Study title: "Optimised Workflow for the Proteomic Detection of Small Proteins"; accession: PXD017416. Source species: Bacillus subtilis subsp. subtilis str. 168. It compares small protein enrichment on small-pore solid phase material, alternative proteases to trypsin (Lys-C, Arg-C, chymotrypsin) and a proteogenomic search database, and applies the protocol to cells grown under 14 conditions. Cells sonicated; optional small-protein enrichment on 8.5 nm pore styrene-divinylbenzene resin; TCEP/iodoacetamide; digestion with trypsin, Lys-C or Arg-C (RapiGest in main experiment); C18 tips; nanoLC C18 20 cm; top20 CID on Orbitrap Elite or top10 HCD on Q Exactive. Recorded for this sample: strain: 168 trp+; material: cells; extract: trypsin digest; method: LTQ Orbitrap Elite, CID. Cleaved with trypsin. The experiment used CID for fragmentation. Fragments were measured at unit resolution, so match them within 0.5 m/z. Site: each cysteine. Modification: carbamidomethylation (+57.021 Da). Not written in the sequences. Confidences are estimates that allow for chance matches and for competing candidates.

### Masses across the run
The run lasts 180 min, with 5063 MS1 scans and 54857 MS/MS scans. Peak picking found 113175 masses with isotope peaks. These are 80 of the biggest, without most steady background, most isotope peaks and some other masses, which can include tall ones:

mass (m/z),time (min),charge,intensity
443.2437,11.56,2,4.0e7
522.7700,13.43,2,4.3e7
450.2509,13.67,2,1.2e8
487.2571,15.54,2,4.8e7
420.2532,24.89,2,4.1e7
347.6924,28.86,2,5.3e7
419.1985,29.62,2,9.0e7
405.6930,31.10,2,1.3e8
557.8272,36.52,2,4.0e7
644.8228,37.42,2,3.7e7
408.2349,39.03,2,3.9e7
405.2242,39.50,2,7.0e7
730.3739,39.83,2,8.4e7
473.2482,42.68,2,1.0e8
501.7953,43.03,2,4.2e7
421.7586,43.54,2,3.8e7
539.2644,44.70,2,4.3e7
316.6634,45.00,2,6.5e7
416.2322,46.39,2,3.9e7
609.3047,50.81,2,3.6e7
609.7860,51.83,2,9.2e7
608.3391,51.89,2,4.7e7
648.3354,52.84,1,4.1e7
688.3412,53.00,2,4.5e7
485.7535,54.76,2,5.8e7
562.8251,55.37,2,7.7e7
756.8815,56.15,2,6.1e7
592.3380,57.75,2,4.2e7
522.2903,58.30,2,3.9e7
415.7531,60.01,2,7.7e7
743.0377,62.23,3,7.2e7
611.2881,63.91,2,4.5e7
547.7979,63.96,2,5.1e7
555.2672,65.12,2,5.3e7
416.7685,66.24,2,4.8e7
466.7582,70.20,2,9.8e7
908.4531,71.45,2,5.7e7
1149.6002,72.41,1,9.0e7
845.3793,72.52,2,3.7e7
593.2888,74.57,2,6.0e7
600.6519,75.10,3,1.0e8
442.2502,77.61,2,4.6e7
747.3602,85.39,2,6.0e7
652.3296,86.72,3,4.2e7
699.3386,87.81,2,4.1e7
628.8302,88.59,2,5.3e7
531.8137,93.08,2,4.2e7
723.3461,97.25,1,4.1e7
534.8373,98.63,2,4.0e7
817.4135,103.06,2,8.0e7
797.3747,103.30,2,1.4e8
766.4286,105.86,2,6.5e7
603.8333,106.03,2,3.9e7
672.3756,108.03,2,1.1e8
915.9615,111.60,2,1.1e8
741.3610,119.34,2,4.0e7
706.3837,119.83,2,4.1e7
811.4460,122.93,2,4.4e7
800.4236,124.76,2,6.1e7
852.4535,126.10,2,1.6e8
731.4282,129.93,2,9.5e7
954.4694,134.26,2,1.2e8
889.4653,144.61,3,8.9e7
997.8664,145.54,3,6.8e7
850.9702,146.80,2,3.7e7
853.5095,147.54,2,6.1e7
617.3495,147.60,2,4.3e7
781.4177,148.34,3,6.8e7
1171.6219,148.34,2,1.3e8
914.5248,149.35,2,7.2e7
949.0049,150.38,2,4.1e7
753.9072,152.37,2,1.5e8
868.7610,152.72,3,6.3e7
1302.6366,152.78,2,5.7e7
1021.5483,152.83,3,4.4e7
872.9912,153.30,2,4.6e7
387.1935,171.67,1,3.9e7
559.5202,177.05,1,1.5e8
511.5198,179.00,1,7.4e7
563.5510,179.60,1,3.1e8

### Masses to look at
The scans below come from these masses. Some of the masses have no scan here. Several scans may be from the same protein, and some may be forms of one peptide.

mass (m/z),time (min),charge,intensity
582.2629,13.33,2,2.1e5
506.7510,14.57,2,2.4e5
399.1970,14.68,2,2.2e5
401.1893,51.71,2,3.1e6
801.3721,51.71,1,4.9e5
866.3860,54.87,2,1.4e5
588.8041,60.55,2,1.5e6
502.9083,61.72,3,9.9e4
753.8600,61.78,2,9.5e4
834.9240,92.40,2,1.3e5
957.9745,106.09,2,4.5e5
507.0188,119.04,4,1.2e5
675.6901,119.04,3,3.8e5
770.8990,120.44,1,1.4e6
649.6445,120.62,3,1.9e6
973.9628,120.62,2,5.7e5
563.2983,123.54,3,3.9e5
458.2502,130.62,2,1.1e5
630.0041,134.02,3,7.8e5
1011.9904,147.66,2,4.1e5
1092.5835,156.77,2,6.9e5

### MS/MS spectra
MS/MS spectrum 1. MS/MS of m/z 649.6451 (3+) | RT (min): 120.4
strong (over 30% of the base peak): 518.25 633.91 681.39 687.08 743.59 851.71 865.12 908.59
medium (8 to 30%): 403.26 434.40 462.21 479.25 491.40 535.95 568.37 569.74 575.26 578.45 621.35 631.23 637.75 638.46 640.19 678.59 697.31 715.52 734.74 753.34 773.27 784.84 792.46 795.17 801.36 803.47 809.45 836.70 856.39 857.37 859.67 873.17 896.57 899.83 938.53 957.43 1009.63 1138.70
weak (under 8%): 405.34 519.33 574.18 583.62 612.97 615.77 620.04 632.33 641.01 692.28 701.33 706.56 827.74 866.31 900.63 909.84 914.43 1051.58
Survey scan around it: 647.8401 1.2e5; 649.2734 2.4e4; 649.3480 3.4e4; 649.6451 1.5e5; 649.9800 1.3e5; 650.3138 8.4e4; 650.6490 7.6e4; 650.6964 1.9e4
Leading candidate: MSGWLAHILEQYDNNR
Match confidence: 99%
From: Citrate synthase 2 (citZ, P39120)
Assignments: {"865.12": "y14++", "908.59": "y15++", "743.59": "y12++", "633.91": "b11++", "518.25": "y4", "681.39": "y5", "687.08": "y11++", "938.53": "y7", "809.45": "y6", "715.52": "b12++", "569.74": "b10++", "773.27": "b13++", "836.70": "y13++", "403.26": "y3", "1009.63": "b9", "896.57": "b8", "462.21": "b4", "1138.70": "b10", "575.26": "b5", "1051.58": "y8", "706.56": "b12-H2O++", "405.34": "y6++", "519.33": "y4 M+1"}

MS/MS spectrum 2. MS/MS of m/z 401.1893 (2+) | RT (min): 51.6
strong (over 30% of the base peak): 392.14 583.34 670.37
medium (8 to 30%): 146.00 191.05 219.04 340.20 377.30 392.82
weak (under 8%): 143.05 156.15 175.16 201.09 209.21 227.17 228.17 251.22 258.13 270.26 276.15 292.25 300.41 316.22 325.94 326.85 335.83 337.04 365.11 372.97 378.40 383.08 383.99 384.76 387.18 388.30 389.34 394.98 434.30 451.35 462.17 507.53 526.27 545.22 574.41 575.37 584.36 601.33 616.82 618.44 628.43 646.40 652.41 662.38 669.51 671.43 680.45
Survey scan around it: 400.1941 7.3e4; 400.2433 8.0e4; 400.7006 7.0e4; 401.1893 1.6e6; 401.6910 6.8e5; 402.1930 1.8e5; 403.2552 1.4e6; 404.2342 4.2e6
Leading candidate: MSGWLAH
Match confidence: 99%
From: Citrate synthase 2 (citZ, P39120)
Assignments: {"583.34": "y5", "670.37": "y6", "392.14": "p-H2O++", "219.04": "b2", "191.05": "a2", "340.20": "y3", "462.17": "b4", "526.27": "y4", "584.36": "y5 M+1", "652.41": "y6-H2O", "434.30": "a4", "156.15": "y1", "671.43": "y6 M+1", "258.13": "b3-H2O", "227.17": "y2", "276.15": "b3", "646.40": "b6"}

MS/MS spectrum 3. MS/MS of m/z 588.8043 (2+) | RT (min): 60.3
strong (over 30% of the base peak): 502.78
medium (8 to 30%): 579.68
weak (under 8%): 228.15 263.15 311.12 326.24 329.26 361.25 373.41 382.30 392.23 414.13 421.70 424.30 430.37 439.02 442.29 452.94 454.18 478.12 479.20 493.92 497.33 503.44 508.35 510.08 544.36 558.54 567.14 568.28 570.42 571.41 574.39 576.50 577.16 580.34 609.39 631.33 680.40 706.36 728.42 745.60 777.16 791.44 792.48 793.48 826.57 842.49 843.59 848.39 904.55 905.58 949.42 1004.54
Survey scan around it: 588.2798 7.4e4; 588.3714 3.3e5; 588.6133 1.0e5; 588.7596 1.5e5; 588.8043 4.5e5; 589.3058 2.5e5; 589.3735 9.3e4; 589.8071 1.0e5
Leading candidate: TAPNLATFGER
Match confidence: 99%
From: Cytochrome c oxidase subunit 2 (ctaC, P24011)
Assignments: {"502.78": "y9++", "579.68": "p-H2O++", "1004.54": "y9", "680.40": "y6", "609.39": "y5", "493.92": "y9-H2O++", "497.33": "b5", "568.28": "b6"}

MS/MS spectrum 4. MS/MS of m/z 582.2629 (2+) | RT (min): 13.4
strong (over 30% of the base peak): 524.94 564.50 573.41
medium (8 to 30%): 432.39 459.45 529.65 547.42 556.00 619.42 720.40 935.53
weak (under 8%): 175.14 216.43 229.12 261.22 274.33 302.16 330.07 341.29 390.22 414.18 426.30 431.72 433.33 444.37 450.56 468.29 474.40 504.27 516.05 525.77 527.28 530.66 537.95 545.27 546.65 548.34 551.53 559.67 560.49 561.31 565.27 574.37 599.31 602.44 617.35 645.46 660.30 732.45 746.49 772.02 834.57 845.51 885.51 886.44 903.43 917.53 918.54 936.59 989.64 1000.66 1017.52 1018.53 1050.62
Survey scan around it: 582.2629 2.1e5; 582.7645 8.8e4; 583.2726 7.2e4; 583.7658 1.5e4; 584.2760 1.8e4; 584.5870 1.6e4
Leading candidate: LDTNTDNENK
Match confidence: 99%
From: Cytochrome c oxidase subunit 2 (ctaC, P24011)
Assignments: {"573.41": "p-H2O++", "935.53": "y8", "459.45": "y8-H2O++", "720.40": "y6", "619.42": "y5", "468.29": "y8++", "834.57": "y7", "504.27": "y4", "660.30": "b6", "545.27": "b5", "229.12": "b2", "330.07": "b3", "1050.62": "y9", "261.22": "y2", "886.44": "b8-NH3", "918.54": "y8-NH3", "917.53": "y8-H2O", "426.30": "b4-H2O", "302.16": "a3", "936.59": "y8 M+1"}

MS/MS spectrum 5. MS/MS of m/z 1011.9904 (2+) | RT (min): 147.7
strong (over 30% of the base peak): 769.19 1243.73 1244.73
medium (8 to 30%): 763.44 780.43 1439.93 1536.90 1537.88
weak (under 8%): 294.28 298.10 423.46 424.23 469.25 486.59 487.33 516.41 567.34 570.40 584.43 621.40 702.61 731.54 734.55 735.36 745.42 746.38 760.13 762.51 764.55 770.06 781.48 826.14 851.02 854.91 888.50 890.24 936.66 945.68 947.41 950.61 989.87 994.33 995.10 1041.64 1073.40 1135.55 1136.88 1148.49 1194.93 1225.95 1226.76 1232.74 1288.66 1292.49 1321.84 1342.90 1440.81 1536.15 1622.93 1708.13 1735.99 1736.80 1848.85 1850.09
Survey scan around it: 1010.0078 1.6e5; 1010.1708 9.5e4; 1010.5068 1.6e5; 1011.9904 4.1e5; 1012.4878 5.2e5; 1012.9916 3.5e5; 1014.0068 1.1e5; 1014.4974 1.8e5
Leading candidate: EWGNPPVPEEWWDIIR
Match confidence: 99%
From: SPbeta prophage-derived aminoglycoside N(3')-acetyltransferase-like protein YokD (yokD, O32003)
Assignments: {"769.19": "y12++", "1243.73": "y9", "1244.73": "y9 M+1", "1536.90": "y12", "763.44": "b7-NH3", "780.43": "b7", "1537.88": "y12 M+1", "1439.93": "y11", "1440.81": "y11 M+1", "762.51": "b7-H2O", "826.14": "y13++", "702.61": "y5", "781.48": "b7 M+1", "487.33": "b4", "888.50": "y6", "764.55": "b7-NH3 M+1", "760.13": "y12-H2O++", "469.25": "b4-H2O", "1708.13": "y14", "567.34": "b5-NH3", "516.41": "y4"}

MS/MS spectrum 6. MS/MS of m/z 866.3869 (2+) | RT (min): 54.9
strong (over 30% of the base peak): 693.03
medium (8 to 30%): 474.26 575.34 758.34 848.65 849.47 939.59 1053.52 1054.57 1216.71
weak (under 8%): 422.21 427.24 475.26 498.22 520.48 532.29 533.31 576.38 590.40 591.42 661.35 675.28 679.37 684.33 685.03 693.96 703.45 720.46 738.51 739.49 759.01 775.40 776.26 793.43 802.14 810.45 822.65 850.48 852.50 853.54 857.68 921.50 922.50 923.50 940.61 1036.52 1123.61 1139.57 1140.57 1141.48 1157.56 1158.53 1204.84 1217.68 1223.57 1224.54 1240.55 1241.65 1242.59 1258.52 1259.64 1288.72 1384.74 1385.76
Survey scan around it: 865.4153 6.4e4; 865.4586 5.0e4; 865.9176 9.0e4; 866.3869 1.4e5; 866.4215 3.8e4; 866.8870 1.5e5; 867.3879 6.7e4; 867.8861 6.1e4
Leading candidate: ESMPAYNSNYTPTTR
Match confidence: 99%
From: SPbeta prophage-derived aminoglycoside N(3')-acetyltransferase-like protein YokD (yokD, O32003)
Assignments: {"693.03": "y12++", "474.26": "y4", "575.34": "y5", "1053.52": "y9", "939.59": "y8", "758.34": "y13++", "1216.71": "y10", "1054.57": "y9 M+1", "1258.52": "b11", "1384.74": "y12", "498.22": "b5-H2O", "1385.76": "y12 M+1", "1139.57": "b10-H2O", "1217.68": "y10 M+1", "1240.55": "b11-H2O", "475.26": "y4 M+1", "922.50": "y8-NH3", "738.51": "y6", "1157.56": "b10", "661.35": "b6-H2O", "775.40": "b7-H2O", "576.38": "y5 M+1", "1158.53": "b10 M+1", "940.61": "y8 M+1", "793.43": "b7", "1259.64": "b11 M+1", "1036.52": "y9-NH3", "427.24": "b4-H2O", "679.37": "b6", "923.50": "y8-NH3 M+1", "739.49": "y6 M+1"}

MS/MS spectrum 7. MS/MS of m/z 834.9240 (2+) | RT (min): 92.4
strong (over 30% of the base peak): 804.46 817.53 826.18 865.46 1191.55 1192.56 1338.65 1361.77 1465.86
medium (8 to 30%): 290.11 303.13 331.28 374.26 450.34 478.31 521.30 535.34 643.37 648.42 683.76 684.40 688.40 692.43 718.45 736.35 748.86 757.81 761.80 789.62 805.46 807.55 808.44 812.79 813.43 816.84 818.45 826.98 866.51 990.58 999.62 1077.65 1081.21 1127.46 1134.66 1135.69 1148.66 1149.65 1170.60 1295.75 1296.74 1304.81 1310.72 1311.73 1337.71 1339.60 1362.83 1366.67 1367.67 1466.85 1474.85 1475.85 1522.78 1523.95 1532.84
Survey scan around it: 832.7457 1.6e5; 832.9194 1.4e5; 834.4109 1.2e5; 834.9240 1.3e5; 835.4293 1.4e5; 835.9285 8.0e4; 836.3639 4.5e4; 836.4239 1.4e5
Leading candidate: HGLGIGGSGEPWFAVGK
Match confidence: 90%
From: tRNA-specific 2-thiouridylase MnmA (mnmA, O35020)
Assignments: {"826.18": "p-H2O++", "804.46": "y7", "1191.55": "y12", "1192.56": "y12 M+1", "865.46": "b10", "1465.86": "b15", "1361.77": "y14", "1474.85": "y15", "1466.85": "b15 M+1", "478.31": "b5", "805.46": "y7 M+1", "1148.66": "b12", "1366.67": "b14", "648.42": "b13++", "1134.66": "y11", "1295.75": "b13", "1367.67": "b14 M+1", "866.51": "b10 M+1", "990.58": "y9", "1475.85": "y15 M+1", "1362.83": "y14 M+1", "1135.69": "y11 M+1", "521.30": "y5", "450.34": "a5", "1149.65": "b12 M+1", "718.45": "b9-H2O", "1296.74": "b13 M+1", "1522.78": "b16", "374.26": "y4", "303.13": "y3", "1523.95": "b16 M+1", "1304.81": "y13", "535.34": "b6", "1077.65": "y10", "736.35": "b9"}

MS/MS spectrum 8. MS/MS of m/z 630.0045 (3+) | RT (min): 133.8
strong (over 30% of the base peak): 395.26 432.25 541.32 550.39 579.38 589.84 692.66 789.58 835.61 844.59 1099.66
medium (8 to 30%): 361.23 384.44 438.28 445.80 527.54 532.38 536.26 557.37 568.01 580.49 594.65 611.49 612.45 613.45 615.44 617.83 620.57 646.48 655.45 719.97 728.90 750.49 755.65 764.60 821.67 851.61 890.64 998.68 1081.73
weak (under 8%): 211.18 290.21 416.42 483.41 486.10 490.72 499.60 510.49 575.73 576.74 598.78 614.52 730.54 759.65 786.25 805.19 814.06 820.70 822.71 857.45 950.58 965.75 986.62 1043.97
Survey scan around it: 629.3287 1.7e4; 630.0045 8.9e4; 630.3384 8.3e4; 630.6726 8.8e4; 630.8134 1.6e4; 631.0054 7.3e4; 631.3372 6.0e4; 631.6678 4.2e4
Leading candidate: SLGIDHDLFTPIFAVSR
Match confidence: 99%
From: Citrate synthase 2 (citZ, P39120)
Assignments: {"789.58": "y7", "579.38": "y5", "395.26": "y7++", "1099.66": "b10", "541.32": "b10-H2O++", "589.84": "b11-H2O++", "692.66": "y6", "432.25": "y4", "550.39": "b10++", "844.59": "y15++", "445.80": "y8++", "998.68": "b9", "655.45": "b12++", "728.90": "b13++", "646.48": "b12-H2O++", "361.23": "y3", "719.97": "b13-H2O++", "890.64": "y8", "851.61": "b8", "764.60": "b14++", "580.49": "y5 M+1", "750.49": "y13-H2O++", "755.65": "b14-H2O++", "1081.73": "b10-H2O", "598.78": "b11++", "510.49": "y9-H2O++", "290.21": "y5++", "805.19": "b15-H2O++", "857.45": "b16++", "759.65": "y13++", "814.06": "b15++"}

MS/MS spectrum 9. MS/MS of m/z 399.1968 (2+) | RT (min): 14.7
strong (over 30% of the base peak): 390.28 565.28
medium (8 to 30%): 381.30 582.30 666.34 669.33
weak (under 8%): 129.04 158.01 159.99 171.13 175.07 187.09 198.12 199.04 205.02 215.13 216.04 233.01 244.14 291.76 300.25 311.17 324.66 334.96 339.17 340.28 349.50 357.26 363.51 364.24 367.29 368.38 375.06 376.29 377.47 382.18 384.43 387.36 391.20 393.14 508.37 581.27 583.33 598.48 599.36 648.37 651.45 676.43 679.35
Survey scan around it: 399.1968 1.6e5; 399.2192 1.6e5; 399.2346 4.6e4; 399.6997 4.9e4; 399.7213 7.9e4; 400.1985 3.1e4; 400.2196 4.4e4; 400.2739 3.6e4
Leading candidate: MTGTYPK
Match confidence: 90%
From: Cytochrome c oxidase subunit 2 (ctaC, P24011)
Assignments: {"390.28": "p-H2O++", "565.28": "y5", "666.34": "y6", "233.01": "b2", "129.04": "y1-H2O", "205.02": "a2"}

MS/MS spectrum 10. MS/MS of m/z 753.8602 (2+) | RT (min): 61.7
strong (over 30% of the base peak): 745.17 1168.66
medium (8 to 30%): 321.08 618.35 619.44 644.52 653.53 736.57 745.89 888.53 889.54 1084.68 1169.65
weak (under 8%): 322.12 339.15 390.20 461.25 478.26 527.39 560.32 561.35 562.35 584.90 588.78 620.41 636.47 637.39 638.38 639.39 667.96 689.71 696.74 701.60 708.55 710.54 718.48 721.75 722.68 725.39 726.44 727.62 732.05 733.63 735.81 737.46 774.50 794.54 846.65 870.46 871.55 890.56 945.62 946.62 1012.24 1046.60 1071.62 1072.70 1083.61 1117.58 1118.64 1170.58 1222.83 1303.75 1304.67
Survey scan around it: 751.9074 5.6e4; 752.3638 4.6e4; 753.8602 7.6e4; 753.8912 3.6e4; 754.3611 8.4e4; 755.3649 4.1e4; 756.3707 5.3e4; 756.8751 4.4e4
Leading candidate: SNHPNYSFVAWGK
Match confidence: 98%
From: SPbeta prophage-derived aminoglycoside N(3')-acetyltransferase-like protein YokD (yokD, O32003)
Assignments: {"745.17": "p-H2O++", "1168.66": "y10", "653.53": "y11++", "1169.65": "y10 M+1", "644.52": "y11-H2O++", "321.08": "b3-H2O", "339.15": "b3", "1117.58": "b10", "461.25": "y4", "1118.64": "b10 M+1", "390.20": "y3", "584.90": "y10++", "1046.60": "b9", "1071.62": "y9", "794.54": "y7", "1072.70": "y9 M+1", "560.32": "y5"}

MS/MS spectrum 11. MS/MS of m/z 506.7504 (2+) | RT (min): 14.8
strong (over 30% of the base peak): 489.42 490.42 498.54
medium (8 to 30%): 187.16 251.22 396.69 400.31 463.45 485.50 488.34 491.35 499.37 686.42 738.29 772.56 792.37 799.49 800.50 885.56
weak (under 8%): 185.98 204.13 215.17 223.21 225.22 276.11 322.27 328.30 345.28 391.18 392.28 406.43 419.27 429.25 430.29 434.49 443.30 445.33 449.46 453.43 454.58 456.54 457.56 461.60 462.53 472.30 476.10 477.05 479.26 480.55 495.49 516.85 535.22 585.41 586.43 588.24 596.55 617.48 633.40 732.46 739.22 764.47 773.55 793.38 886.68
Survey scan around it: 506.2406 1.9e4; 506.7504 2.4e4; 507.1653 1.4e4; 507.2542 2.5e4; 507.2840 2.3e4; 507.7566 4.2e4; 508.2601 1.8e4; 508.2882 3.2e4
Leading candidate: no confident match

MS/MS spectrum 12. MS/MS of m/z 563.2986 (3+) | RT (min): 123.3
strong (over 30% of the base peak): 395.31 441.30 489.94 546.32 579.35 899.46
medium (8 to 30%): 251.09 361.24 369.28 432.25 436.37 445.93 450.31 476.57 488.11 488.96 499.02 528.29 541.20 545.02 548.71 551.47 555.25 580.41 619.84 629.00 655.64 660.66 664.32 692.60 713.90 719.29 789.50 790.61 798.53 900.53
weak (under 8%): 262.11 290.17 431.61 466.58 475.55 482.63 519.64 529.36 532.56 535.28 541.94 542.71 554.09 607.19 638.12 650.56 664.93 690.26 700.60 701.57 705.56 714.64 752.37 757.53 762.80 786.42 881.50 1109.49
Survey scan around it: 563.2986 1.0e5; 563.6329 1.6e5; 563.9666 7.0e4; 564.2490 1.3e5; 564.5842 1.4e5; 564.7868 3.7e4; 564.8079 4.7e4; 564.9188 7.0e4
Against scan 8, the neutral mass is about 200.12 Da lighter. Shared peaks include that scan's y3, y4, y5, y5++, y7, y7++ and y8++. Shifted by that mass, divided by the ion's charge: that scan's b9 to 798.53 (b7 here), b10 to 899.46 (b8 here), b10++ to 450.31 (b8++ here), b11++ to 499.02 (b9++ here), b12++ to 555.25 (b10++ here).
Leading candidate: GIDHDLFTPIFAVSR
Match confidence: 99%
From: Citrate synthase 2 (citZ, P39120)
Assignments: {"395.31": "y7++", "579.35": "y5", "546.32": "b10-H2O++", "899.46": "b8", "441.30": "b8-H2O++", "489.94": "b9-H2O++", "432.25": "y4", "789.50": "y7", "555.25": "b10++", "450.31": "b8++", "629.00": "b11++", "361.24": "y3", "445.93": "y8++", "664.32": "b12++", "900.53": "b8 M+1", "580.41": "y5 M+1", "499.02": "b9++", "798.53": "b7", "713.90": "b13++", "790.61": "y7 M+1", "619.84": "b11-H2O++", "881.50": "b8-H2O", "262.11": "y2", "757.53": "b14++", "1109.49": "b10", "290.17": "y5++"}

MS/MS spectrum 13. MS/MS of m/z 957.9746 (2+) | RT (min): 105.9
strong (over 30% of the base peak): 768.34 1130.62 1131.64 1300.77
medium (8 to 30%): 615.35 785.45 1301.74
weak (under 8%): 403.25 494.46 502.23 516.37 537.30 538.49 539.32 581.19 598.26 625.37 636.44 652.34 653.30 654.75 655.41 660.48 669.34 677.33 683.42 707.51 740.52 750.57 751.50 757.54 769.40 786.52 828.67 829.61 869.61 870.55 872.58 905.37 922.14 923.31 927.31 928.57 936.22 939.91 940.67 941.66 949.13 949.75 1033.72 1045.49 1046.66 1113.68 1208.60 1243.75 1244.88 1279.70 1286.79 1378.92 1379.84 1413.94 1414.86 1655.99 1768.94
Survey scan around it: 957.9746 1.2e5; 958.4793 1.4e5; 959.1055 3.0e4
Leading candidate: VCNQIGIPYYAVNFEK
Match confidence: 99%
From: tRNA-specific 2-thiouridylase MnmA (mnmA, O35020)
Assignments: {"1130.62": "y9", "1131.64": "y9 M+1", "1300.77": "y11", "768.34": "b7-NH3", "1301.74": "y11 M+1", "785.45": "b7", "615.35": "b5", "1413.94": "y12", "769.40": "b7-NH3 M+1", "1243.75": "y10", "786.52": "b7 M+1", "870.55": "y7", "537.30": "y4", "1244.88": "y10 M+1", "502.23": "b4", "1414.86": "y12 M+1", "949.13": "p-H2O++", "655.41": "b6-NH3", "757.54": "a7", "1378.92": "b12", "1279.70": "b11", "636.44": "y5", "1045.49": "b9", "1379.84": "b12 M+1", "1046.66": "b9 M+1", "538.49": "y4 M+1", "1768.94": "b15"}

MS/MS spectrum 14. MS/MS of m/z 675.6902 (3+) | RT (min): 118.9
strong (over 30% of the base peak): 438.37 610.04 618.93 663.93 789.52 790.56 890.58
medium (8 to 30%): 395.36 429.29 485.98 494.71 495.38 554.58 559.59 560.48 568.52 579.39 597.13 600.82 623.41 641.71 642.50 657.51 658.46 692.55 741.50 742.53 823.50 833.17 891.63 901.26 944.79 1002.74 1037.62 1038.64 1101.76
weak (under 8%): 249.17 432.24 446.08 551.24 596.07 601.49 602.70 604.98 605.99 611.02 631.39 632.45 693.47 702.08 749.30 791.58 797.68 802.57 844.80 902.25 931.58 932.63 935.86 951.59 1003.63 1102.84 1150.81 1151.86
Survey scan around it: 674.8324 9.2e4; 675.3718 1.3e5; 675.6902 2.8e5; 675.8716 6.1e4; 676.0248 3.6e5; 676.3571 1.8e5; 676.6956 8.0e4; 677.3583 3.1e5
Against scan 8, this peptide measures about 137.06 Da heavier. Recurring here: that scan's y4, y5, y6, y7, y8 and y15++. Shifted by that mass, divided by the ion's charge: scan 8's b10++ to 618.93 (b11++ here), b13++ to 797.68 (b14++ here), b14++ to 833.17 (b15++ here).
Leading candidate: HSLGIDHDLFTPIFAVSR
Match confidence: 99%
From: Citrate synthase 2 (citZ, P39120)
Assignments: {"789.52": "y7", "610.04": "b11-H2O++", "618.93": "b11++", "438.37": "b8++", "890.58": "y8", "790.56": "y7 M+1", "568.52": "b10++", "494.71": "b9++", "1037.62": "y9", "579.39": "y5", "891.63": "y8 M+1", "944.79": "y17++", "559.59": "b10-H2O++", "395.36": "b4 or y7++", "901.26": "y16++", "692.55": "y6", "1038.64": "y9 M+1", "833.17": "b15++", "485.98": "b9-H2O++", "623.41": "b6", "844.80": "y15++", "1150.81": "y10", "702.08": "y12++", "693.47": "y6 M+1", "432.24": "y4", "1151.86": "y10 M+1", "797.68": "b14++"}

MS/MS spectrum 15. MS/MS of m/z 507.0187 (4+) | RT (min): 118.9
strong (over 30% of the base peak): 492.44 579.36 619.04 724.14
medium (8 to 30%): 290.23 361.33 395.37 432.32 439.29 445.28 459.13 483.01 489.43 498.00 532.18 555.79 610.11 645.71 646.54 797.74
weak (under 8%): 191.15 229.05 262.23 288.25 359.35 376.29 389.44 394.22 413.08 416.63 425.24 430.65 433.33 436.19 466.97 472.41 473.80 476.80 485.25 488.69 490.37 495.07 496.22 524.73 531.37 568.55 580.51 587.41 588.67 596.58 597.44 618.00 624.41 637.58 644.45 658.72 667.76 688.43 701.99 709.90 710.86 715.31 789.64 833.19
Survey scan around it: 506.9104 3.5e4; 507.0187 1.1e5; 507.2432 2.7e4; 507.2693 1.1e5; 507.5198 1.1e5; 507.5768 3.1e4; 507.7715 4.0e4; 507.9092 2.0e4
The same neutral mass as scan 14, at another charge and at about the same time. Shared peaks include that scan's b11++, b14++, y4, y5, y7 and y12++.
Leading candidate: HSLGIDHDLFTPIFAVSR
Match confidence: 99%
From: Citrate synthase 2 (citZ, P39120)
Assignments: {"724.14": "b13++", "619.04": "b11++", "579.36": "y5", "555.79": "b15+++", "432.32": "y4", "361.33": "y3", "610.11": "b11-H2O++", "532.18": "b14+++", "290.23": "y5++", "483.01": "b13+++", "797.74": "b14++", "395.37": "b4 or y7++", "580.51": "y5 M+1", "701.99": "y12++", "262.23": "y2", "433.33": "y4 M+1", "789.64": "y7"}

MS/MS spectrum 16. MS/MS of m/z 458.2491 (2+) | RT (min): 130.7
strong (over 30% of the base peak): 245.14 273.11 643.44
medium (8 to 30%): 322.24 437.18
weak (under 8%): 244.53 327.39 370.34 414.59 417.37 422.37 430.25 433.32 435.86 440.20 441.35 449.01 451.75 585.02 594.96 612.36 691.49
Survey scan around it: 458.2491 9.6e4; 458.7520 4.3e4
Leading candidate: (+26.02)-FVPIEER
Match confidence: 85%
From: Citrate synthase 2 (citZ, P39120)
Assignments: {"643.44": "y5", "245.14": "a2", "273.11": "b2", "322.24": "y5++", "433.32": "y3"}

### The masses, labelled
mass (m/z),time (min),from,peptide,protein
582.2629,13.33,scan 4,LDTNTDNENK,ctaC
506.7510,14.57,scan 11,unlabelled,-
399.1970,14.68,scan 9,MTGTYPK,ctaC
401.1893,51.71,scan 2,MSGWLAH,citZ
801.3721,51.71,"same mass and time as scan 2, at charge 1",MSGWLAH,citZ
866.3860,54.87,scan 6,ESMPAYNSNYTPTTR,yokD
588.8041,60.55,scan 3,TAPNLATFGER,ctaC
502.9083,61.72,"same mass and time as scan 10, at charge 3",SNHPNYSFVAWGK,yokD
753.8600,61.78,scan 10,SNHPNYSFVAWGK,yokD
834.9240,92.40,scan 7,HGLGIGGSGEPWFAVGK,mnmA
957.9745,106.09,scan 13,VCNQIGIPYYAVNFEK,mnmA
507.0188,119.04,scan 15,HSLGIDHDLFTPIFAVSR,citZ
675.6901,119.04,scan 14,HSLGIDHDLFTPIFAVSR,citZ
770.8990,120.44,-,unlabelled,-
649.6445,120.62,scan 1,MSGWLAHILEQYDNNR,citZ
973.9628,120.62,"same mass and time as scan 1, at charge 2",MSGWLAHILEQYDNNR,citZ
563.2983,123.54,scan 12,GIDHDLFTPIFAVSR,citZ
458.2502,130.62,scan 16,(+26.02)-FVPIEER,citZ
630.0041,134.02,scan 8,SLGIDHDLFTPIFAVSR,citZ
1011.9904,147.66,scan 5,EWGNPPVPEEWWDIIR,yokD
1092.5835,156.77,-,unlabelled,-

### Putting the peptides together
- Scans 1, 2, 8, 12, 14, 15 and 16: 6 peptides of Citrate synthase 2 (citZ, P39120). These scans cover residues 316-349 and 365-371 of its 372 residues.
- Scans 3, 4 and 9: 3 peptides of Cytochrome c oxidase subunit 2 (ctaC, P24011). These scans cover residues 187-196, 289-299 and 329-335 of its 356 residues.
- Scans 5, 6 and 10: 3 peptides of SPbeta prophage-derived aminoglycoside N(3')-acetyltransferase-like protein YokD (yokD, O32003). These scans cover residues 79-109 and 127-139 of its 272 residues.
- Scans 7 and 13: 2 peptides of tRNA-specific 2-thiouridylase MnmA (mnmA, O35020). These scans cover residues 63-78 and 245-261 of its 371 residues.